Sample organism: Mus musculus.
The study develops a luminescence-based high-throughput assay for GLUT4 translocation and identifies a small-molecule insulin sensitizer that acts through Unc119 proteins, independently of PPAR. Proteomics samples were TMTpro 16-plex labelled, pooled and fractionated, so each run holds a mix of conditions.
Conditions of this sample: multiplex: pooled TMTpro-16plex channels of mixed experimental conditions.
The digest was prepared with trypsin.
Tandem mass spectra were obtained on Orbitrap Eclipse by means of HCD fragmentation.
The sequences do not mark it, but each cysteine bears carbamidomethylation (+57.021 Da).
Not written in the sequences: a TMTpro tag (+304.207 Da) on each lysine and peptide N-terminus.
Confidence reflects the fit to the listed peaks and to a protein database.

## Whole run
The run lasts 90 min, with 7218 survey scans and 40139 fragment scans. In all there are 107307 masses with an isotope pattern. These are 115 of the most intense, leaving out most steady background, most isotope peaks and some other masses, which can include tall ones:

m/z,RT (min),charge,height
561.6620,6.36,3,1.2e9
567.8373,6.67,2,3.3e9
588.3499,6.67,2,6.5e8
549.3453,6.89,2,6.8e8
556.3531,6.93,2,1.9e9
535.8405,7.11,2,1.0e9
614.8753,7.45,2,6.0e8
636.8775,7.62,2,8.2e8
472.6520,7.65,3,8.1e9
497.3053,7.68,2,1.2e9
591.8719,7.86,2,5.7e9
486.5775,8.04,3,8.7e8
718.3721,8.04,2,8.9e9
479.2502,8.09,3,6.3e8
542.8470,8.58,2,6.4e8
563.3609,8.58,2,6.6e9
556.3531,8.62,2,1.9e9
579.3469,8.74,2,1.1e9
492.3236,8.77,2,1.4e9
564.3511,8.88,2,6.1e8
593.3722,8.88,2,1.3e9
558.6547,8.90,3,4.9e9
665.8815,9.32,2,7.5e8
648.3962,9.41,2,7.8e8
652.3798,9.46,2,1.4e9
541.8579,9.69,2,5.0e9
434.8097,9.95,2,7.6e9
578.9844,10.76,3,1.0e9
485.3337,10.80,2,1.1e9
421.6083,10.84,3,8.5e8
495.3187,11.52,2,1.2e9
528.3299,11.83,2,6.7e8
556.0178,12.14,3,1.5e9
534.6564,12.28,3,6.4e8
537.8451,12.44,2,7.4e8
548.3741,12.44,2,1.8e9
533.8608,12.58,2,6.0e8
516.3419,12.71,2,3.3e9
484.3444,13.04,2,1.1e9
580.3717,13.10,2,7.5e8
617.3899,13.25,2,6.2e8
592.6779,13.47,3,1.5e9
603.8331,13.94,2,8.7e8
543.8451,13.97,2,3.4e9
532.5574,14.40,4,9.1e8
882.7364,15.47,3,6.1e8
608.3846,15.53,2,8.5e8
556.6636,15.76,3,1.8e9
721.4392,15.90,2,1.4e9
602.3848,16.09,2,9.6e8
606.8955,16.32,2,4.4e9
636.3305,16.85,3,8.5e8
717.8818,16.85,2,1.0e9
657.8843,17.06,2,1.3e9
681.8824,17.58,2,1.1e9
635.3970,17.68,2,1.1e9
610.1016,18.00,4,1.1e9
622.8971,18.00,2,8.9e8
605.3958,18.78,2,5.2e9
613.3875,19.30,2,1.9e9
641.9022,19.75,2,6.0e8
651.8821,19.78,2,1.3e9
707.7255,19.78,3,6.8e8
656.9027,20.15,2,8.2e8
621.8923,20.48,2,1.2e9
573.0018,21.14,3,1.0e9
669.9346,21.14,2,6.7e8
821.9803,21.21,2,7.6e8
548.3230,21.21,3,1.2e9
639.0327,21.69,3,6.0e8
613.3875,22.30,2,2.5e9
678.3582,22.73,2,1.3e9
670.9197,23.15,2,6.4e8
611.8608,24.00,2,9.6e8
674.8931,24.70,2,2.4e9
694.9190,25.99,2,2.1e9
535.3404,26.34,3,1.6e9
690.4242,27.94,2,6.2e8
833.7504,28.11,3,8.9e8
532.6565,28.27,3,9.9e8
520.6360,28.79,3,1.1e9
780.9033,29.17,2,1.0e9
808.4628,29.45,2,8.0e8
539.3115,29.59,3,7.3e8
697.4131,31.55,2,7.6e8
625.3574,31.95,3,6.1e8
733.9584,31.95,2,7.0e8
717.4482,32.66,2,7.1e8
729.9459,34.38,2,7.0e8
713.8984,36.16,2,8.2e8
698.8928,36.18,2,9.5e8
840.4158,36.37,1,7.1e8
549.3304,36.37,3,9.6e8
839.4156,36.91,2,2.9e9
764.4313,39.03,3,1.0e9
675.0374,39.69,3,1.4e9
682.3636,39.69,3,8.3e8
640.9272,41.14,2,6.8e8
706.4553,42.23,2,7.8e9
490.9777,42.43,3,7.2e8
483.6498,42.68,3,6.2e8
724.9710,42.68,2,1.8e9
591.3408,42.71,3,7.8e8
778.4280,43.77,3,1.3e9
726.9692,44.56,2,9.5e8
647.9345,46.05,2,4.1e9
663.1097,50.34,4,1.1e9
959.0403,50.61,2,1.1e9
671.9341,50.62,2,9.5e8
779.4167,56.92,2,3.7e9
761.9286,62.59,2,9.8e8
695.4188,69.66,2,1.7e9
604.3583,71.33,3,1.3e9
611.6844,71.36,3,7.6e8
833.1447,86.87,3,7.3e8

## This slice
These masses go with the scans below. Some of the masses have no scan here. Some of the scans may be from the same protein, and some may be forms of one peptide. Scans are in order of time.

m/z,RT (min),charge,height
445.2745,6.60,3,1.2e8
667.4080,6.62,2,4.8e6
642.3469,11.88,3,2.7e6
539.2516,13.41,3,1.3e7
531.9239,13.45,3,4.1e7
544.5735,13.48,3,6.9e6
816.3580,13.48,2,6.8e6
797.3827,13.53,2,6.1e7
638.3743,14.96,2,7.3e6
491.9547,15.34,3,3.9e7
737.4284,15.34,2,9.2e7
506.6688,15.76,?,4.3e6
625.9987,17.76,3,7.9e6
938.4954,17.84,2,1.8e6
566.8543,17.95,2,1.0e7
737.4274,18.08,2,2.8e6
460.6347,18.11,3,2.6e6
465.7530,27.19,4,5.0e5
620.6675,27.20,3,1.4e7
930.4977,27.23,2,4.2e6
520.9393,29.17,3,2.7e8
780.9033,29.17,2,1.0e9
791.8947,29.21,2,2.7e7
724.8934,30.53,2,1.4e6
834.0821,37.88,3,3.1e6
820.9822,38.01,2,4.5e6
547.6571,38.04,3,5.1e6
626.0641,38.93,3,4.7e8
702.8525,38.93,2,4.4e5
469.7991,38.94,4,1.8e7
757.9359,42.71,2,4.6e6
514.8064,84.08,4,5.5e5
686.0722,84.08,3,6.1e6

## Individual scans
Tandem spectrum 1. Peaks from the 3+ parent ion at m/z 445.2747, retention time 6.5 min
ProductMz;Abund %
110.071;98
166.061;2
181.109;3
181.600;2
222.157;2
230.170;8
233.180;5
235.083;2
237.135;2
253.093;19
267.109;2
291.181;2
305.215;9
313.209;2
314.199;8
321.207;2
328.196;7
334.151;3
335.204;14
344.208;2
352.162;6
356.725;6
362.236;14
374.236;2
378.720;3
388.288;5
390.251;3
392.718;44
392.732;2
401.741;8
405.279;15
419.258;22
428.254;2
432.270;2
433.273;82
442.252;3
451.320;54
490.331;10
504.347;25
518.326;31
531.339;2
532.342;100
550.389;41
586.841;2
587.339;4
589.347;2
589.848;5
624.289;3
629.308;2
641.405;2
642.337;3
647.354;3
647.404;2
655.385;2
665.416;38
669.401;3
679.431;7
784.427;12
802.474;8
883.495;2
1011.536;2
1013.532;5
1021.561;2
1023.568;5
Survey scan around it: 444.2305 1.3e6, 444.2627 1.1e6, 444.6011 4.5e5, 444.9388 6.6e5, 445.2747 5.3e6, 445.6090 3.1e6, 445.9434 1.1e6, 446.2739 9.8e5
Putative peptide: GAVHDVK
Est. probability: 95%
From: Dermcidin (DCD, P81605, Homo sapiens), a common contaminant
Fragment ions:
* 110.071 = H immonium
* 237.135 = internal-VH
* 253.093 = internal-HD
* 305.215 = whole tag
* 335.204 = b4^2+
* 352.162 = internal-VHD
* 362.236 = b1
* 392.718 = b5^2+
* 392.732 = y4-18^2+
* 401.741 = y4^2+
* 405.279 = a2
* 433.273 = b2
* 442.252 = b6^2+
* 451.320 = y1
* 504.347 = a3
* 532.342 = b3
* 550.389 = y2
* 641.405 = a4
* 647.404 = y3-18
* 665.416 = y3
* 669.401 = b4
* 784.427 = b5
* 802.474 = y4
* 883.495 = b6

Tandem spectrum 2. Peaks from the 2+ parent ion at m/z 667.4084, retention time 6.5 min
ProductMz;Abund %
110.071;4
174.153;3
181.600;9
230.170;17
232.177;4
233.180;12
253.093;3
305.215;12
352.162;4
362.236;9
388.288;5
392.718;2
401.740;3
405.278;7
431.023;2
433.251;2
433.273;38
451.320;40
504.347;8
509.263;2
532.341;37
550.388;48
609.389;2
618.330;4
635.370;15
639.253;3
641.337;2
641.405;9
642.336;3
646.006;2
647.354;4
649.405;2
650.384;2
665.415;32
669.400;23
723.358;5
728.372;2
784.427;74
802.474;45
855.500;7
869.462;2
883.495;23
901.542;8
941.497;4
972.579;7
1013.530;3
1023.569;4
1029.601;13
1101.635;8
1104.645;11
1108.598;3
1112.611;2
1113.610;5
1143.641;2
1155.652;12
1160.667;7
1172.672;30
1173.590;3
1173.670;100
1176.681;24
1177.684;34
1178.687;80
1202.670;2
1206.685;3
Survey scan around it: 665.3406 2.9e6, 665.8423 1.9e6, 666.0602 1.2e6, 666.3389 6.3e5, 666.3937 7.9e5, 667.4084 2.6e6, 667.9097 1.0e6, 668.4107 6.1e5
The same neutral mass as scan 1, at another charge and at about the same time. Recurring here: that scan's b5, b5^2+, b6, y1, y2, y3, y4 and y4^2+.
Putative peptide: GAVHDVK
Est. probability: 95%
From: Dermcidin (DCD, P81605, Homo sapiens), a common contaminant
Fragment ions:
* 110.071 = H immonium
* 253.093 = internal-HD
* 305.215 = whole tag
* 352.162 = internal-VHD
* 362.236 = b1
* 392.718 = b5^2+
* 401.740 = y4^2+
* 405.278 = a2
* 433.251 = b6-18^2+
* 433.273 = b2
* 451.320 = y1
* 504.347 = a3
* 532.341 = b3
* 550.388 = y2
* 641.405 = a4
* 665.415 = y3
* 669.400 = b4
* 784.427 = b5
* 802.474 = y4
* 855.500 = a6
* 883.495 = b6
* 901.542 = y5
* 972.579 = y6

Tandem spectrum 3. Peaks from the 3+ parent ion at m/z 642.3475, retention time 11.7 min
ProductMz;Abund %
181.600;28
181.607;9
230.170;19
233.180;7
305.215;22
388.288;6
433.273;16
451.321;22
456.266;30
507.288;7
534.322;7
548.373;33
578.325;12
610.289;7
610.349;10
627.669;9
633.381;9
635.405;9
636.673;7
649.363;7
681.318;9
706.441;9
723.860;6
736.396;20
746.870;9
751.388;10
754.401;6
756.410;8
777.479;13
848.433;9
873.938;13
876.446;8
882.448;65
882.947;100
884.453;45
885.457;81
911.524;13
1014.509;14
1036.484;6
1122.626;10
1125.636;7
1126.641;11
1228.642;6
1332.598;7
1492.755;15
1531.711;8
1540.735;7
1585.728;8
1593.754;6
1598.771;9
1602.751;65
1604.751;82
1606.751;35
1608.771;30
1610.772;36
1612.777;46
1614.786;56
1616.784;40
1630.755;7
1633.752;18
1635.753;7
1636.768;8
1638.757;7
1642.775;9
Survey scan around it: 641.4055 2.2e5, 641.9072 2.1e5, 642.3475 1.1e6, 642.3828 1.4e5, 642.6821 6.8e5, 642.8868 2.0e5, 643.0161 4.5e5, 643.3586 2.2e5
Putative peptide: no peptide assigned

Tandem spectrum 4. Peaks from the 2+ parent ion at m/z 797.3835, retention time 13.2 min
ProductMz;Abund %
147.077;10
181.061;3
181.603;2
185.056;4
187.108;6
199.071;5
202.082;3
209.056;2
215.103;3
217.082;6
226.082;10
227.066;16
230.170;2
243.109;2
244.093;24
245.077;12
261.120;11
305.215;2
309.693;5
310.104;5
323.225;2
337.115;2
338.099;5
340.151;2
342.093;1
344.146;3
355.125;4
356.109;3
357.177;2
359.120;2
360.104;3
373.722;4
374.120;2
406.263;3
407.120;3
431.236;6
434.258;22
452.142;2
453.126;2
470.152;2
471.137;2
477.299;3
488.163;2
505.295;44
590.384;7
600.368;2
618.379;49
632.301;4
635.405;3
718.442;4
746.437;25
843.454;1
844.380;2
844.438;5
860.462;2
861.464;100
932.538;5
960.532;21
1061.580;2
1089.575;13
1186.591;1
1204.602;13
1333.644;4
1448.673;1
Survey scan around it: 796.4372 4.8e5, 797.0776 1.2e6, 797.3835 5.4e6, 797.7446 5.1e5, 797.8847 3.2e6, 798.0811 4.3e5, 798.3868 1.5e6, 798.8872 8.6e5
Putative peptide: EALQDVEDENQ
Est. probability: 99%
From: 14-3-3 protein epsilon (Ywhae, P62259)
Fragment ions:
* 147.077 = y1
* 187.108 = internal-DV-28
* 215.103 = internal-DV
* 217.082 = internal-ED-28
* 227.066 = internal-ED-18
* 243.109 = y2-18
* 244.093 = y2-17
* 245.077 = internal-ED
* 261.120 = y2
* 305.215 = whole tag
* 344.146 = internal-DVE
* 356.109 = internal-EDE-18
* 357.177 = internal-LQD
* 359.120 = internal-DEN
* 374.120 = internal-EDE
* 406.263 = a1
* 434.258 = b1
* 477.299 = a2
* 488.163 = y4-17
* 505.295 = b2
* 590.384 = a3
* 600.368 = b3-18
* 618.379 = b3
* 718.442 = a4
* 746.437 = b4
* 843.454 = b5-18
* 844.438 = b5-17
* 861.464 = b5
* 932.538 = a6
* 960.532 = b6
* 1061.580 = a7
* 1089.575 = b7
* 1186.591 = b8-18
* 1204.602 = b8
* 1333.644 = b9

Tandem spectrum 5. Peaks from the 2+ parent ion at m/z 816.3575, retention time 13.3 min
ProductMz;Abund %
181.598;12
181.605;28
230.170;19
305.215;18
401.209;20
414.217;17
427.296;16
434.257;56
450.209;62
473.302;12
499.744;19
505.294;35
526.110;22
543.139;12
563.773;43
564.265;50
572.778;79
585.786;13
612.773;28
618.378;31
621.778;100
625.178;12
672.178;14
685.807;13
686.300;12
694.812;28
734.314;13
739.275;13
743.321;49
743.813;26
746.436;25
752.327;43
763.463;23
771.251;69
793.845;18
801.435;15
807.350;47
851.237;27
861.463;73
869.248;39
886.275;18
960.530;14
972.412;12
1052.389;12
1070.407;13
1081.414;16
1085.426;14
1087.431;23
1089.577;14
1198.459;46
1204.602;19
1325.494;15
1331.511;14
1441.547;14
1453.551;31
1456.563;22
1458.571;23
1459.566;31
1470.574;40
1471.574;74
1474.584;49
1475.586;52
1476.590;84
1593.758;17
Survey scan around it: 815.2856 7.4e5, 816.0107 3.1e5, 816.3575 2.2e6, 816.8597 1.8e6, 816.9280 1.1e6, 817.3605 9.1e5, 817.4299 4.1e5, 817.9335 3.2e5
Against scan 4, the neutral mass is about 37.95 Da heavier. The peaks in common include scan 4's b1, b2, b3, b4, b5, b6, b7 and b8.
Putative peptide: EALQDVEDENQ, carrying a calcium ion in place of two protons (+37.947 Da) at an undetermined site
Est. probability: 90%
From: 14-3-3 protein epsilon (Ywhae, P62259)
Fragment ions:
* 305.215 = whole tag
* 434.257 = b1
* 505.294 = b2
* 526.110 = y4-17
* 543.139 = y4
* 618.378 = b3
* 672.178 = y5
* 746.436 = b4
* 771.251 = y6
* 807.350 = precursor-18^2+
* 861.463 = b5
* 869.248 = y7-17
* 886.275 = y7
* 960.530 = b6
* 1089.577 = b7
* 1198.459 = y10
* 1204.602 = b8

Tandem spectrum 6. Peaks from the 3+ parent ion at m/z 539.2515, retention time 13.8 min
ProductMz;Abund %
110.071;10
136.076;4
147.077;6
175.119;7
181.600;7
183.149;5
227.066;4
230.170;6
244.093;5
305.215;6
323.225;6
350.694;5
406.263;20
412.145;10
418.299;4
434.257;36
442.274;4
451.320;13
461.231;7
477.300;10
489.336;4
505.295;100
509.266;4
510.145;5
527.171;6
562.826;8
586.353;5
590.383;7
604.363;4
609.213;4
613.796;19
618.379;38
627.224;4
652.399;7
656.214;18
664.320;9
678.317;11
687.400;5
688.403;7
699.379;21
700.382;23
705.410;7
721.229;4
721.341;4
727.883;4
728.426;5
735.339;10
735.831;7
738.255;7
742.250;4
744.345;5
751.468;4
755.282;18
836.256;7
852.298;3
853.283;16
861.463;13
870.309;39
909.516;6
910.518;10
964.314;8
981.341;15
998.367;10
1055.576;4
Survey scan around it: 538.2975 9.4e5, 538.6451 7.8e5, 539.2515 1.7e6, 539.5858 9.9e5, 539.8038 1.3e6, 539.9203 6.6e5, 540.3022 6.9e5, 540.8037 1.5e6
Putative peptide: unidentified

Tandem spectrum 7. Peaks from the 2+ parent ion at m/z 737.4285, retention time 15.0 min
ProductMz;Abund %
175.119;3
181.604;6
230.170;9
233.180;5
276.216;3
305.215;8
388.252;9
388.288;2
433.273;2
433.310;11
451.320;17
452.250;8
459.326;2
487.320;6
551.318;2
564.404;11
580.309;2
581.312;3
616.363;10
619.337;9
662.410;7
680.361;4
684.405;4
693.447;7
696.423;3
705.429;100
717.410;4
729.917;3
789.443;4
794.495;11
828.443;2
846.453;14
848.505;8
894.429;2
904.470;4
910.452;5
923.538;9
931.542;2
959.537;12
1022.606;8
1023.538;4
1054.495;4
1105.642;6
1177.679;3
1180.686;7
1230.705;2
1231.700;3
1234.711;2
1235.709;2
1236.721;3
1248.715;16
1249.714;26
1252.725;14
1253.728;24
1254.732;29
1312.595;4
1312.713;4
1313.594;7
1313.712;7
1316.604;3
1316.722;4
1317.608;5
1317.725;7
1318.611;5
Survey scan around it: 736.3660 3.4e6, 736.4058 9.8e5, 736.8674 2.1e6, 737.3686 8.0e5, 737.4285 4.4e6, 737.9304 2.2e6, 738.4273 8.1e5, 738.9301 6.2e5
Putative peptide: M(ox)VETELK
Est. probability: 99%
From: 14-3-3 protein epsilon (Ywhae, P62259)
Fragment ions:
* 305.215 = whole tag
* 433.310 = y1-18
* 451.320 = y1
* 452.250 = b1
* 487.320 = b2-64
* 551.318 = b2
* 564.404 = y2
* 616.363 = b3-64
* 680.361 = b3
* 693.447 = y3
* 705.429 = precursor-64^2+
* 717.410 = b4-64
* 794.495 = y4
* 846.453 = b5-64
* 910.452 = b5
* 923.538 = y5
* 959.537 = b6-64
* 1022.606 = y6
* 1023.538 = b6

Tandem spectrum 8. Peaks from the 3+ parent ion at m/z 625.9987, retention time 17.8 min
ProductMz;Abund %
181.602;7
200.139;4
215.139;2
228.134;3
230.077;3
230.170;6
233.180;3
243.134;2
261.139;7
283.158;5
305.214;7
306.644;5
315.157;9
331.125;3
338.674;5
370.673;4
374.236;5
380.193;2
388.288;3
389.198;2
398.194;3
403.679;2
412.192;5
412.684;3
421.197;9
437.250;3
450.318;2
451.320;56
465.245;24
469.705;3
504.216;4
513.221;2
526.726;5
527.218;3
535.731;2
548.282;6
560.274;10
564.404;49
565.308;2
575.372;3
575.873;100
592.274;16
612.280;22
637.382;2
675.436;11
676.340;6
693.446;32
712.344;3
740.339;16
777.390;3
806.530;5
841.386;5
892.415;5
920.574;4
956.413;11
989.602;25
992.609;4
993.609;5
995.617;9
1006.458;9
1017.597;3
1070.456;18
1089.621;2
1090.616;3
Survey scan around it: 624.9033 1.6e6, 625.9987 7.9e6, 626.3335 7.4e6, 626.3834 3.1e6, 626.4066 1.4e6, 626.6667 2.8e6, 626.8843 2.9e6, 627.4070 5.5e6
Putative peptide: CM(ox)QTDNLELK
Est. probability: 99%
From: AP-1 complex subunit beta-1 (Ap1b1, O35643) (or a close relative)
Fragment ions:
* 200.139 = internal-NL-28
* 215.139 = internal-LE-28
* 228.134 = internal-NL
* 230.077 = internal-DN
* 243.134 = internal-LE
* 305.214 = whole tag
* 331.125 = internal-TDN
* 437.250 = a1
* 451.320 = y1
* 465.245 = b1
* 548.282 = b2-64
* 564.404 = y2
* 612.280 = b2
* 675.436 = y3-18
* 676.340 = b3-64
* 693.446 = y3
* 712.344 = a3
* 740.339 = b3
* 777.390 = b4-64
* 806.530 = y4
* 841.386 = b4
* 892.415 = b5-64
* 920.574 = y5
* 956.413 = b5
* 1006.458 = b6-64
* 1017.597 = y6-18
* 1070.456 = b6

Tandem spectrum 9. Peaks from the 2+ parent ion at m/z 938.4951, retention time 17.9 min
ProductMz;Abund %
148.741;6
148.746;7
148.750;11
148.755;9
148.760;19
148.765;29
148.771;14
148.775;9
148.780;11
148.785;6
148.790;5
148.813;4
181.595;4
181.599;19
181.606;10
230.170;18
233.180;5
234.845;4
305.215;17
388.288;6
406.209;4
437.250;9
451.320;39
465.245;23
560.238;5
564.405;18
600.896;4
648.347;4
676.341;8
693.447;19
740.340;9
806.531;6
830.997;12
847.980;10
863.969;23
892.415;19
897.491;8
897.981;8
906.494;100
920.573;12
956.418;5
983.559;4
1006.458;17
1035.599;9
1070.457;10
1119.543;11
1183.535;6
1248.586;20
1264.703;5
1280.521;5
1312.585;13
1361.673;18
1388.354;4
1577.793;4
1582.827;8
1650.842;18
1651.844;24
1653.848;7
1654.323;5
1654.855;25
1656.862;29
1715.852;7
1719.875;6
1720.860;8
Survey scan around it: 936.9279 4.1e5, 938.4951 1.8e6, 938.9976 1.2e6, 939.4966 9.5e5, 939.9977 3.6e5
The same neutral mass as scan 8, in a different charge state and at about the same time. Shared peaks include that scan's b3, b5, b6, y1, y2, y3, y4 and y5.
Putative peptide: CM(ox)QTDNLELK
Est. probability: 99%
From: AP-1 complex subunit beta-1 (Ap1b1, O35643) (or a close relative)
Fragment ions:
* 305.215 = whole tag
* 437.250 = a1
* 451.320 = y1
* 465.245 = b1
* 564.405 = y2
* 676.341 = b3-64
* 693.447 = y3
* 740.340 = b3
* 806.531 = y4
* 892.415 = b5-64
* 906.494 = precursor-64^2+
* 920.573 = y5
* 956.418 = b5
* 1006.458 = b6-64
* 1035.599 = y6
* 1070.457 = b6
* 1119.543 = b7-64
* 1183.535 = b7
* 1248.586 = b8-64
* 1264.703 = y8
* 1312.585 = b8
* 1361.673 = b9-64

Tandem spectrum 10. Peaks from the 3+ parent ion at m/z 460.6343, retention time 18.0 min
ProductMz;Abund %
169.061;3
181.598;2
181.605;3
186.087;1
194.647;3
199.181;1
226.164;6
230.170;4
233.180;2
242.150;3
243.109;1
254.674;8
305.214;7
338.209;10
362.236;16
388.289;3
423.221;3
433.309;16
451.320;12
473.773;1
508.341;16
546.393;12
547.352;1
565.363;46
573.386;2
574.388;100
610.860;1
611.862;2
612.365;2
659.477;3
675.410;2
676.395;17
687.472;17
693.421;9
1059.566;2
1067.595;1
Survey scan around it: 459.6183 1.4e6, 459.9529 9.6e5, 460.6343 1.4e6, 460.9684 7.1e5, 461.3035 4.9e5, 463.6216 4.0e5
Putative peptide: GVIIQGGK
Est. probability: 99%
From: Neuropilin-1 (Nrp1, P97333)
Fragment ions:
* 186.087 = internal-QG
* 226.164 = y1^2+
* 242.150 = internal-IQ
* 243.109 = internal-QGG
* 254.674 = y2^2+
* 305.214 = whole tag
* 362.236 = b1
* 433.309 = a2
* 451.320 = y1
* 508.341 = y2
* 546.393 = a3
* 547.352 = y3-18
* 565.363 = y3
* 574.388 = b3
* 659.477 = a4
* 675.410 = y4-18
* 676.395 = y4-17
* 687.472 = b4
* 693.421 = y4

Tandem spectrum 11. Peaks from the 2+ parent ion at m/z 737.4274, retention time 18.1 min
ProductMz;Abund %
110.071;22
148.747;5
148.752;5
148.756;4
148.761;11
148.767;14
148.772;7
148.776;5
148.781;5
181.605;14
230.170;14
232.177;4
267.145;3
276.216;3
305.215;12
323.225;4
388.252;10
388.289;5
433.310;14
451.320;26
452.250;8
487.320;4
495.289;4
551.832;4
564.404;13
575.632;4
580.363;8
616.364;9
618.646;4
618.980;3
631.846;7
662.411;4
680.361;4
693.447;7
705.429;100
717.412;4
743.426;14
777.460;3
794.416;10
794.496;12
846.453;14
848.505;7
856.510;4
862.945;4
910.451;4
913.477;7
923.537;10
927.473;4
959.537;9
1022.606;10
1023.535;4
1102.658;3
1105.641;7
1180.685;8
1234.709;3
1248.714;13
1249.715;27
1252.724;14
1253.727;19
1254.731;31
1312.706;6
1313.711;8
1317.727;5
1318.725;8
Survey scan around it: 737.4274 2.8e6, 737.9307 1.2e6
Same precursor as scan 7, but 3 min later. Recurring here: that scan's b5, b6, y1, y2, y3, y4, y5 and y6.
Putative peptide: M(ox)VETELK
Est. probability: 99%
From: 14-3-3 protein epsilon (Ywhae, P62259)
Fragment ions:
* 305.215 = whole tag
* 433.310 = y1-18
* 451.320 = y1
* 452.250 = b1
* 487.320 = b2-64
* 564.404 = y2
* 616.364 = b3-64
* 680.361 = b3
* 693.447 = y3
* 705.429 = precursor-64^2+
* 717.412 = b4-64
* 794.496 = y4
* 846.453 = b5-64
* 910.451 = b5
* 923.537 = y5
* 959.537 = b6-64
* 1022.606 = y6
* 1023.535 = b6

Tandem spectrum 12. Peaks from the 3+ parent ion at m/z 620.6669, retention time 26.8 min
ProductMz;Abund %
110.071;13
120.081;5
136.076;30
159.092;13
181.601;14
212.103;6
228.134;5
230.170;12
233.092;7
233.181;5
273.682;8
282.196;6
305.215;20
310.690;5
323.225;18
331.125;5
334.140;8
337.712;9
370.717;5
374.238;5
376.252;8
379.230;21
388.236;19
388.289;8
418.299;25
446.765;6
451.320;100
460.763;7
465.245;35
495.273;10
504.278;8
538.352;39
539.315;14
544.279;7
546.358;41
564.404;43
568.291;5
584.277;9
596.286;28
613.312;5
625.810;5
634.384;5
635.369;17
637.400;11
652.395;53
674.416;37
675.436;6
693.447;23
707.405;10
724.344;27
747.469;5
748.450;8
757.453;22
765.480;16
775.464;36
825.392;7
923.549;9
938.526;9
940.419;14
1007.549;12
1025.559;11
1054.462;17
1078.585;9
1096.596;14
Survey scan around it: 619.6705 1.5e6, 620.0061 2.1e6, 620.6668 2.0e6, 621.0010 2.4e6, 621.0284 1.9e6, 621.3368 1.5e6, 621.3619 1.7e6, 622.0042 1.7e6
Relative to scan 8, this peptide measures about 16.00 Da lighter. The peaks in common include scan 8's b1, y1, y2 and y3. Shifted by that mass: that scan's b2 to 596.286, b3 to 724.344, b4 to 825.392, b5 to 940.419, b6 to 1054.462.
Putative peptide: CMQTDNLELK
Est. probability: 99%
From: AP-1 complex subunit beta-1 (Ap1b1, O35643) (or a close relative)
Fragment ions:
* 305.215 = whole tag
* 331.125 = internal-TDN
* 451.320 = y1
* 465.245 = b1
* 564.404 = y2
* 568.291 = a2
* 596.286 = b2
* 675.436 = y3-18
* 693.447 = y3
* 724.344 = b3
* 825.392 = b4
* 940.419 = b5
* 1054.462 = b6

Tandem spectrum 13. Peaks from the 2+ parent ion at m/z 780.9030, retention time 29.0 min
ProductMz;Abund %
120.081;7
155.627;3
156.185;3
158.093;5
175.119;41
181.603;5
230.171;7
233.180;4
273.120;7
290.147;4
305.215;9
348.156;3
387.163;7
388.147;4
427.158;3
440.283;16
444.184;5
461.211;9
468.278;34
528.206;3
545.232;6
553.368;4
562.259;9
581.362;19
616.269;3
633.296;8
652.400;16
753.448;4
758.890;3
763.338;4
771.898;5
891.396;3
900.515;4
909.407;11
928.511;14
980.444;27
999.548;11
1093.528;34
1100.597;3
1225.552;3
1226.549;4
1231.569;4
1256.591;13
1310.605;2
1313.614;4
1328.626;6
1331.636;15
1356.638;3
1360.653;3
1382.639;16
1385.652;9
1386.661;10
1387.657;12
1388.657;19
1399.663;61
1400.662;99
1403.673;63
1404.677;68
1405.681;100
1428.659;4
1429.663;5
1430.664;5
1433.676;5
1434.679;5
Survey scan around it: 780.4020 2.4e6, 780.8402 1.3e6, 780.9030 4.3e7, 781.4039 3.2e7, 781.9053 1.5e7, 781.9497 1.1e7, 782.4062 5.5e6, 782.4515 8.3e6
Putative peptide: YLAEFATGNDR
Est. probability: 99%
From: 14-3-3 protein epsilon (Ywhae, P62259)
Fragment ions:
* 120.081 = F immonium
* 158.093 = y1-17
* 175.119 = y1
* 273.120 = y2-17
* 290.147 = y2
* 305.215 = whole tag
* 348.156 = internal-AEF
* 387.163 = y3-17
* 388.147 = internal-TGND
* 440.283 = a1
* 444.184 = y4-17
* 461.211 = y4
* 468.278 = b1
* 545.232 = y5-17
* 553.368 = a2
* 562.259 = y5
* 581.362 = b2
* 616.269 = y6-17
* 633.296 = y6
* 652.400 = b3
* 763.338 = y7-17
* 771.898 = precursor-18^2+
* 891.396 = y8-18
* 900.515 = a5
* 909.407 = y8
* 928.511 = b5
* 980.444 = y9
* 999.548 = b6
* 1093.528 = y10
* 1100.597 = b7

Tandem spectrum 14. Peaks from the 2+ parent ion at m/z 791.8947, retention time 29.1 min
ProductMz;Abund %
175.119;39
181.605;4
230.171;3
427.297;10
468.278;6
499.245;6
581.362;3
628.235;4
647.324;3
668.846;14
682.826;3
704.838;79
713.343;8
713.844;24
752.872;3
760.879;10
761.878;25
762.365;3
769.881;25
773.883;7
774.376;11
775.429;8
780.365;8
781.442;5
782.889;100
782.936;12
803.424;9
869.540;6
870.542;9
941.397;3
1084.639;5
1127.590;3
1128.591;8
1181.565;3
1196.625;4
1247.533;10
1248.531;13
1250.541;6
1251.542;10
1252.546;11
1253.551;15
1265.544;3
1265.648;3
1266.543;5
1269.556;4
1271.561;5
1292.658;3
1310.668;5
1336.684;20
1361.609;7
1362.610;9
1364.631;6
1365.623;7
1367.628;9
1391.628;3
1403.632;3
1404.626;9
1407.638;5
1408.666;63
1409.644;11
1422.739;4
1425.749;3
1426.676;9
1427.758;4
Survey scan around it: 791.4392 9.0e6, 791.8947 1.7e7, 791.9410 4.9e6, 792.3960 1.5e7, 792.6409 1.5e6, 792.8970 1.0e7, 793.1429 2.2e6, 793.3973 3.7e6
Putative peptide: no peptide assigned

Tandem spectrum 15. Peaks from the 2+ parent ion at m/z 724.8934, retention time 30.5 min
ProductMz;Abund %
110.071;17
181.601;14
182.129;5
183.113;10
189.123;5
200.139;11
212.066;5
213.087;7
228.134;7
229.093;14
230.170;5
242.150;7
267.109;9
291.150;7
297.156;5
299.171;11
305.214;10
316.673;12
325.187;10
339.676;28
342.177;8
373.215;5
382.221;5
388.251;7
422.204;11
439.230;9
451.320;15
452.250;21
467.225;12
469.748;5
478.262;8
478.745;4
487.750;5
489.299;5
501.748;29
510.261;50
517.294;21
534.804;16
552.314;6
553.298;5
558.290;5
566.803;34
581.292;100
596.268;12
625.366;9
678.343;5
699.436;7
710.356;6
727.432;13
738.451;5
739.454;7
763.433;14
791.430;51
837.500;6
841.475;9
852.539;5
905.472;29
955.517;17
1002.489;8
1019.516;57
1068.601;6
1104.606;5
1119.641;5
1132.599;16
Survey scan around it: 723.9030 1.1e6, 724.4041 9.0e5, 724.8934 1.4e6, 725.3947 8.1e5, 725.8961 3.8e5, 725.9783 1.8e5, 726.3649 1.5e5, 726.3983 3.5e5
Putative peptide: M(ox)EPLNNLQVA
Est. probability: 99%
From: AP-1 complex subunit beta-1 (Ap1b1, O35643) (or a close relative)
Fragment ions:
* 189.123 = y2
* 299.171 = y3-18
* 305.214 = whole tag
* 325.187 = internal-PLN
* 342.177 = internal-LNN
* 439.230 = internal-PLNN
* 452.250 = b1
* 517.294 = b2-64
* 552.314 = internal-PLNNL
* 553.298 = a2
* 581.292 = b2
* 678.343 = b3
* 727.432 = b4-64
* 763.433 = a4
* 791.430 = b4
* 841.475 = b5-64
* 905.472 = b5
* 955.517 = b6-64
* 1002.489 = b6-17
* 1019.516 = b6
* 1068.601 = b7-64
* 1104.606 = a7
* 1132.599 = b7

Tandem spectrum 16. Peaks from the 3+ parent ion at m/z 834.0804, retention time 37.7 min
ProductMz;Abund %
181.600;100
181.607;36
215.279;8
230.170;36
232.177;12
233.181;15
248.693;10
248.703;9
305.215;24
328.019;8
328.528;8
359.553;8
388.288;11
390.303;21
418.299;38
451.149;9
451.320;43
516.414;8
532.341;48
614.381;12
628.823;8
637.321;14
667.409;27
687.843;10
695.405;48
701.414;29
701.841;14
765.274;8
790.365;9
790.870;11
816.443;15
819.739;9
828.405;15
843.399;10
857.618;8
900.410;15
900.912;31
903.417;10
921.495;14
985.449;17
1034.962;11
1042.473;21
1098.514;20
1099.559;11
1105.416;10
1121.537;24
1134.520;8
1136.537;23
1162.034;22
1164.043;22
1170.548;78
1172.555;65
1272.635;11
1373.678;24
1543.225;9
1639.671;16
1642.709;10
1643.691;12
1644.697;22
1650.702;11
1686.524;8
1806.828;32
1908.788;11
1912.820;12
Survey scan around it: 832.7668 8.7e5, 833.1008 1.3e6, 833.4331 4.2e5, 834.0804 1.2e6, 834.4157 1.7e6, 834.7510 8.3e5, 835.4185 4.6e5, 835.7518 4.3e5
Putative peptide: LNYPENGWTPGEDSYK, carrying a sodium ion in place of a proton (+21.982 Da) at an undetermined site
Est. probability: 90%
From: Neuropilin-1 (Nrp1, P97333)
Fragment ions:
* 305.215 = whole tag
* 390.303 = a1
* 418.299 = b1
* 451.320 = y1
* 532.341 = b2
* 614.381 = y2
* 667.409 = a3
* 695.405 = b3
* 701.414 = y3
* 790.365 = y11^2+
* 790.870 = y11^2+ isotope
* 816.443 = y4
* 828.405 = precursor-17^3+
* 903.417 = y13^2+
* 921.495 = b5
* 1121.537 = y7

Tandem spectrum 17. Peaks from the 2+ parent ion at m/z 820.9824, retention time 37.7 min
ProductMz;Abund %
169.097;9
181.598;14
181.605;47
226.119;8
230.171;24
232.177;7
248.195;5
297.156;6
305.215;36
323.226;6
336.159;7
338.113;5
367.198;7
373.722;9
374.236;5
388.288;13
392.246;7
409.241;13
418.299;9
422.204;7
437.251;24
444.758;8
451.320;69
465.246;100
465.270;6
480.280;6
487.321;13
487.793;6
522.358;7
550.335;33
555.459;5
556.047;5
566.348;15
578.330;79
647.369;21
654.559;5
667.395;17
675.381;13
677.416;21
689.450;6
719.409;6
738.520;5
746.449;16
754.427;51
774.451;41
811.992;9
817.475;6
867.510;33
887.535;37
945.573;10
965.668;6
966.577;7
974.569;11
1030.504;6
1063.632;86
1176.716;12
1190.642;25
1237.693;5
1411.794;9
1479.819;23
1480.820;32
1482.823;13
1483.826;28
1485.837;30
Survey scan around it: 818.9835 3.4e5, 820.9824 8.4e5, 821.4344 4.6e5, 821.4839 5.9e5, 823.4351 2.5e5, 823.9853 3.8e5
Putative peptide: CLPVLSTDK
Est. probability: 99%
From: COP9 signalosome complex subunit 6 (Cops6, O88545)
Fragment ions:
* 305.215 = whole tag
* 437.251 = a1
* 451.320 = y1
* 465.246 = b1
* 550.335 = a2
* 566.348 = y2
* 578.330 = b2
* 667.395 = y3
* 675.381 = b3
* 754.427 = y4
* 774.451 = b4
* 867.510 = y5
* 887.535 = b5
* 966.577 = y6
* 974.569 = b6
* 1063.632 = y7
* 1176.716 = y8
* 1190.642 = b8

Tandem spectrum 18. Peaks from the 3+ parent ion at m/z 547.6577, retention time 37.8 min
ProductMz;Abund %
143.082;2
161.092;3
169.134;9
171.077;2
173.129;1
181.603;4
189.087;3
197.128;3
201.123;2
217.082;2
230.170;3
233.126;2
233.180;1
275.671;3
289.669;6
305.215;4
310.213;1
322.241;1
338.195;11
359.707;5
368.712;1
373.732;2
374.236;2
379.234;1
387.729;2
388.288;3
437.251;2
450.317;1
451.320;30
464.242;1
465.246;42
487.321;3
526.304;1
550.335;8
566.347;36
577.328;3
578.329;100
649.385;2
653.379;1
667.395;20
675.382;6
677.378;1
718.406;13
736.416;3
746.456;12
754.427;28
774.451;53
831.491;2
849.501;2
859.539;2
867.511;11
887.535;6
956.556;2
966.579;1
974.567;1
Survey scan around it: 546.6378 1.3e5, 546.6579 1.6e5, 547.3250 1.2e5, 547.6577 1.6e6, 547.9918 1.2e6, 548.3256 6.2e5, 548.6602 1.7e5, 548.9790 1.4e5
The same neutral mass as scan 17, at another charge and at about the same time. Recurring here: that scan's b5, b6, y1, y2, y3, y4, y5 and y6.
Putative peptide: CLPVLSTDK
Est. probability: 99%
From: COP9 signalosome complex subunit 6 (Cops6, O88545)
Fragment ions:
* 161.092 = internal-ST-28
* 169.134 = internal-PV-28
* 171.077 = internal-ST-18
* 173.129 = internal-LS-28
* 189.087 = internal-ST
* 197.128 = internal-PV
* 201.123 = internal-LS
* 217.082 = internal-TD
* 305.215 = whole tag
* 310.213 = internal-LPV
* 368.712 = y4-18^2+
* 437.251 = a1
* 451.320 = y1
* 465.246 = b1
* 550.335 = a2
* 566.347 = y2
* 578.329 = b2
* 649.385 = y3-18
* 667.395 = y3
* 675.382 = b3
* 736.416 = y4-18
* 746.456 = a4
* 754.427 = y4
* 774.451 = b4
* 849.501 = y5-18
* 859.539 = a5
* 867.511 = y5
* 887.535 = b5
* 956.556 = b6-18
* 966.579 = y6
* 974.567 = b6

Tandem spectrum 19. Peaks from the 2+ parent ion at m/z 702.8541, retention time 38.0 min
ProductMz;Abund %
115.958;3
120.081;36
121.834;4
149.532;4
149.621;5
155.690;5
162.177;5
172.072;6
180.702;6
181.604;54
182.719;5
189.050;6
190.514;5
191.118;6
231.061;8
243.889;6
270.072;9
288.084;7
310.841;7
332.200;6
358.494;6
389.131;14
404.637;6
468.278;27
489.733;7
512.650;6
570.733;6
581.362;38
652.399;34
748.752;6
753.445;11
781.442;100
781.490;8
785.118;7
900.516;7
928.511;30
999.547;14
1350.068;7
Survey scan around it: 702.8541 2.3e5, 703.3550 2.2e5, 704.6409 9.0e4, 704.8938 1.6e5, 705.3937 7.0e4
Against scan 13, this peptide measures about 156.10 Da lighter. The peaks in common include that scan's b1, b2, b3, b5 and b6.
Putative peptide: YLAEFATGND
Est. probability: 99%
From: 14-3-3 protein epsilon (Ywhae, P62259)
Fragment ions:
* 120.081 = F immonium
* 172.072 = internal-GN
* 231.061 = y2-17
* 288.084 = y3-17
* 389.131 = y4-17
* 468.278 = b1
* 581.362 = b2
* 652.399 = b3
* 753.445 = a4
* 781.442 = b4
* 900.516 = a5
* 928.511 = b5
* 999.547 = b6

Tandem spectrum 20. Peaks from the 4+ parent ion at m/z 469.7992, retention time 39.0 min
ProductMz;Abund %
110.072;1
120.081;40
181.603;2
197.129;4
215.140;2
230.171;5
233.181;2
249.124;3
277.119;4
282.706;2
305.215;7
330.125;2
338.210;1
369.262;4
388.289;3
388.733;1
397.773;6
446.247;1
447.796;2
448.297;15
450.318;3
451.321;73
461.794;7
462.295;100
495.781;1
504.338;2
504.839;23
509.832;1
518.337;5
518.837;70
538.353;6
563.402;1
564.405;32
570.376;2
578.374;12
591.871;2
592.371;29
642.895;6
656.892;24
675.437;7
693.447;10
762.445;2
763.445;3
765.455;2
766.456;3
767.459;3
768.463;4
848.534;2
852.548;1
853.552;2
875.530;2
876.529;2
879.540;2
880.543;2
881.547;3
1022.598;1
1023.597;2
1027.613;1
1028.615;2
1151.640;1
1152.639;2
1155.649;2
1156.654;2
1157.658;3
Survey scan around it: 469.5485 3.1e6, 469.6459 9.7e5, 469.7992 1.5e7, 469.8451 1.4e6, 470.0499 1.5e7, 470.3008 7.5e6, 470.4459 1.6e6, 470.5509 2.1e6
Putative peptide: KGEIFELK
Est. probability: 99%
From: AP-1 complex subunit beta-1 (Ap1b1, O35643) (or a close relative)
Fragment ions:
* 120.081 = F immonium
* 249.124 = internal-FE-28
* 277.119 = internal-FE
* 282.706 = y2^2+
* 305.215 = whole tag
* 369.262 = b1^2+
* 397.773 = b2^2+
* 451.321 = y1
* 462.295 = b3^2+
* 509.832 = b4-18^2+
* 518.837 = b4^2+
* 564.405 = y2
* 592.371 = b5^2+
* 656.892 = b6^2+
* 675.437 = y3-18
* 693.447 = y3

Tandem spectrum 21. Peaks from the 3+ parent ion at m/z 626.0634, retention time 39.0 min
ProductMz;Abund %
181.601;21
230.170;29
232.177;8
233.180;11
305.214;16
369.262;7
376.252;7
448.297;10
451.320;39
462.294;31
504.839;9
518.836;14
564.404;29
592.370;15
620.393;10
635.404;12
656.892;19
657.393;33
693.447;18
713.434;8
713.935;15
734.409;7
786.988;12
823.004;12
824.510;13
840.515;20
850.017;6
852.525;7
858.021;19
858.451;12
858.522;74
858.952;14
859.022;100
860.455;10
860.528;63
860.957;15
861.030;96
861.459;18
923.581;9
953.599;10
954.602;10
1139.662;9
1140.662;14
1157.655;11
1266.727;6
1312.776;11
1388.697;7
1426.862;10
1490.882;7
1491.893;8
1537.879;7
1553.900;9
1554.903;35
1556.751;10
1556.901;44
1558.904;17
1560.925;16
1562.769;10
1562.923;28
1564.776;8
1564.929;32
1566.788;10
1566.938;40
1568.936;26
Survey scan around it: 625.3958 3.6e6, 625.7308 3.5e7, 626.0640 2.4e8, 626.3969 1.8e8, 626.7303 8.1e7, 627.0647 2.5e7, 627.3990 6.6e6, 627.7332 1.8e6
The same neutral mass as scan 20, at another charge and at about the same time. Shared peaks include that scan's b1^2+, b3^2+, b4^2+, b5^2+, b6^2+, y1, y2 and y3.
Putative peptide: KGEIFELK
Est. probability: 99%
From: AP-1 complex subunit beta-1 (Ap1b1, O35643) (or a close relative)
Fragment ions:
* 305.214 = whole tag
* 369.262 = b1^2+
* 451.320 = y1
* 462.294 = b3^2+
* 518.836 = b4^2+
* 564.404 = y2
* 592.370 = b5^2+
* 620.393 = precursor-17^3+
* 656.892 = b6^2+
* 693.447 = y3
* 713.434 = b7^2+
* 840.515 = y4
* 923.581 = b3
* 953.599 = y5
* 954.602 = y5 isotope
* 1139.662 = y7
* 1312.776 = b6

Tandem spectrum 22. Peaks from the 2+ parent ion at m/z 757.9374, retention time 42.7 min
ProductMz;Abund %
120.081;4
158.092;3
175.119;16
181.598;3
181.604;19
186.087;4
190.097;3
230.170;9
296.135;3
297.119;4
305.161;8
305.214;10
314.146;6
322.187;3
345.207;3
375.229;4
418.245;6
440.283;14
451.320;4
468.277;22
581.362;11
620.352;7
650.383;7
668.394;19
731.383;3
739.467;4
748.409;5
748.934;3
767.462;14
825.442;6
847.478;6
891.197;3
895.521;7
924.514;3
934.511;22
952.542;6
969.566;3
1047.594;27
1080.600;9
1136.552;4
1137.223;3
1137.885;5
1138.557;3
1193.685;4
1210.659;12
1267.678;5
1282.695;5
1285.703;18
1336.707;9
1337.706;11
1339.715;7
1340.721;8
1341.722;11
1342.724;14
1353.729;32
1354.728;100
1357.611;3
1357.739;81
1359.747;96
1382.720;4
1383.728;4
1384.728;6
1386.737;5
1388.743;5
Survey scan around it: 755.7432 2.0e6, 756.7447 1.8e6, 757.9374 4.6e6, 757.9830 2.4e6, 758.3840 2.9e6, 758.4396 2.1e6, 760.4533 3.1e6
Putative peptide: YLSVQGQLFR
Est. probability: 99%
From: Mitochondrial carrier homolog 1 (Mtch1, Q791T5)
Fragment ions:
* 120.081 = F immonium
* 158.092 = y1-17
* 175.119 = y1
* 305.161 = y2-17
* 305.214 = whole tag
* 314.146 = internal-QGQ
* 322.187 = y2
* 418.245 = y3-17
* 440.283 = a1
* 468.277 = b1
* 581.362 = b2
* 620.352 = y5
* 650.383 = b3-18
* 668.394 = b3
* 731.383 = y6-17
* 739.467 = a4
* 748.409 = y6
* 748.934 = precursor-18^2+
* 767.462 = b4
* 847.478 = y7
* 895.521 = b5
* 934.511 = y8
* 952.542 = b6
* 1047.594 = y9
* 1080.600 = b7
* 1193.685 = b8

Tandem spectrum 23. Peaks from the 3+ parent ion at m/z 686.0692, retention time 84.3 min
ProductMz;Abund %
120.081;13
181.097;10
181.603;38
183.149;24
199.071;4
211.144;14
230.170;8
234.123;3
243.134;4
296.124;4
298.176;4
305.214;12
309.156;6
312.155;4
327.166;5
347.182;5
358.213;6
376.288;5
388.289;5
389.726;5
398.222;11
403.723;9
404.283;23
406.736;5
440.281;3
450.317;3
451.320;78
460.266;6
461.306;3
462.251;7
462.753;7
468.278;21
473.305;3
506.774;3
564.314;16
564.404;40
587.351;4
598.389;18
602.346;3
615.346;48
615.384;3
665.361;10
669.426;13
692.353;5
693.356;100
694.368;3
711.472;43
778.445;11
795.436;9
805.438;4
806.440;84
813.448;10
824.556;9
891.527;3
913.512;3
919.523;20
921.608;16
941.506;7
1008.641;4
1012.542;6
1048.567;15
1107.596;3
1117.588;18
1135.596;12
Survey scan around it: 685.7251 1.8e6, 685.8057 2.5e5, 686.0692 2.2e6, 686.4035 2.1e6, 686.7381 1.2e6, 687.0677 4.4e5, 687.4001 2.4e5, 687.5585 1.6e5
Putative peptide: VCEIIESPLFLK
Est. probability: 90%
From: COP9 signalosome complex subunit 6 (Cops6, O88545)
Fragment ions:
* 120.081 = F immonium
* 183.149 = internal-PL-28
* 211.144 = internal-PL
* 243.134 = internal-EI
* 298.176 = internal-SPL
* 305.214 = whole tag
* 358.213 = internal-PLF
* 376.288 = a1
* 404.283 = b1
* 451.320 = y1
* 461.306 = y5^2+
* 564.314 = b2
* 564.404 = y2
* 665.361 = a3
* 693.356 = b3
* 711.472 = y3
* 778.445 = a4
* 806.440 = b4
* 824.556 = y4
* 891.527 = a5
* 919.523 = b5
* 921.608 = y5
* 1008.641 = y6
* 1048.567 = b6
* 1107.596 = a7
* 1117.588 = b7-18
* 1135.596 = b7

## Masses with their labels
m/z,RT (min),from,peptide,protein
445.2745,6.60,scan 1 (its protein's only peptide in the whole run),GAVHDVK,"DCD of Homo sapiens, a contaminant (rests on one peptide)"
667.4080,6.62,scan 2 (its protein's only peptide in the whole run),GAVHDVK,"DCD of Homo sapiens, a contaminant (rests on one peptide)"
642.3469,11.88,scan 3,unlabelled,-
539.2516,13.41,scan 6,unlabelled,-
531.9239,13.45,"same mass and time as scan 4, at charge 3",EALQDVEDENQ,Ywhae
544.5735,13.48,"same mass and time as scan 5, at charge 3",EALQDVEDENQ with a calcium ion in place of two protons (+37.947 Da) (unlocalised),Ywhae
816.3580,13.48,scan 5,"EALQDVEDENQ plus a calcium ion in place of two protons (+37.947 Da), site not determined",Ywhae
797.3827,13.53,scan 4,EALQDVEDENQ,Ywhae
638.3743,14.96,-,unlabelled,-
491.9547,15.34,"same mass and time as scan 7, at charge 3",M(ox)VETELK,Ywhae
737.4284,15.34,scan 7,M(ox)VETELK,Ywhae
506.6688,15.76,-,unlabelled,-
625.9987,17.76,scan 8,CM(ox)QTDNLELK,Ap1b1 (or a close relative)
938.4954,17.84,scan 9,CM(ox)QTDNLELK,Ap1b1 (or a close relative)
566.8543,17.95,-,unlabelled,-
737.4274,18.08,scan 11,M(ox)VETELK,Ywhae
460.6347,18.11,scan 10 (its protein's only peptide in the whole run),GVIIQGGK,Nrp1 (rests on one peptide)
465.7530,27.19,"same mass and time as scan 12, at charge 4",CMQTDNLELK,Ap1b1 (or a close relative)
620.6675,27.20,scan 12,CMQTDNLELK,Ap1b1 (or a close relative)
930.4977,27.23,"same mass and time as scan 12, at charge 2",CMQTDNLELK,Ap1b1 (or a close relative)
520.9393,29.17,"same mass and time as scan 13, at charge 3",YLAEFATGNDR,Ywhae
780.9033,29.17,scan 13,YLAEFATGNDR,Ywhae
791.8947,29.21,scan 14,unlabelled,-
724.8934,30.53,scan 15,M(ox)EPLNNLQVA,Ap1b1 (or a close relative)
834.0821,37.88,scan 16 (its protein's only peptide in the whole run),"LNYPENGWTPGEDSYK plus a sodium ion in place of a proton (+21.982 Da), site not determined",Nrp1 (rests on one peptide)
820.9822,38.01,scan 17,CLPVLSTDK,Cops6
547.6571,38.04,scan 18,CLPVLSTDK,Cops6
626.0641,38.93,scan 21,KGEIFELK,Ap1b1 (or a close relative)
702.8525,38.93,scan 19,YLAEFATGND,Ywhae
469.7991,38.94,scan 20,KGEIFELK,Ap1b1 (or a close relative)
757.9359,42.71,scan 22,YLSVQGQLFR,Mtch1
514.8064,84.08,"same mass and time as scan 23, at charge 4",VCEIIESPLFLK,Cops6
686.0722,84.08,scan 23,VCEIIESPLFLK,Cops6

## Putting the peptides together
- Scans 4, 5, 7, 11, 13 and 19: 4 peptides of 14-3-3 protein epsilon (Ywhae, P62259). These scans cover residues 88-94, 131-141 and 245-255 of its 255 residues.
- Scans 8, 9, 12, 15, 20 and 21: 3 peptides of AP-1 complex subunit beta-1 (Ap1b1, O35643). These scans cover residues 12-19, 57-66 and 803-812 of its 943 residues. Each could also come from a close relative.
- Scans 10 and 16: 2 peptides of Neuropilin-1 (Nrp1, P97333). These scans cover residues 308-323 and 497-504 of its 923 residues.
- Scans 17, 18 and 23: 2 peptides of COP9 signalosome complex subunit 6 (Cops6, O88545). These scans cover residues 139-150 and 263-271 of its 324 residues.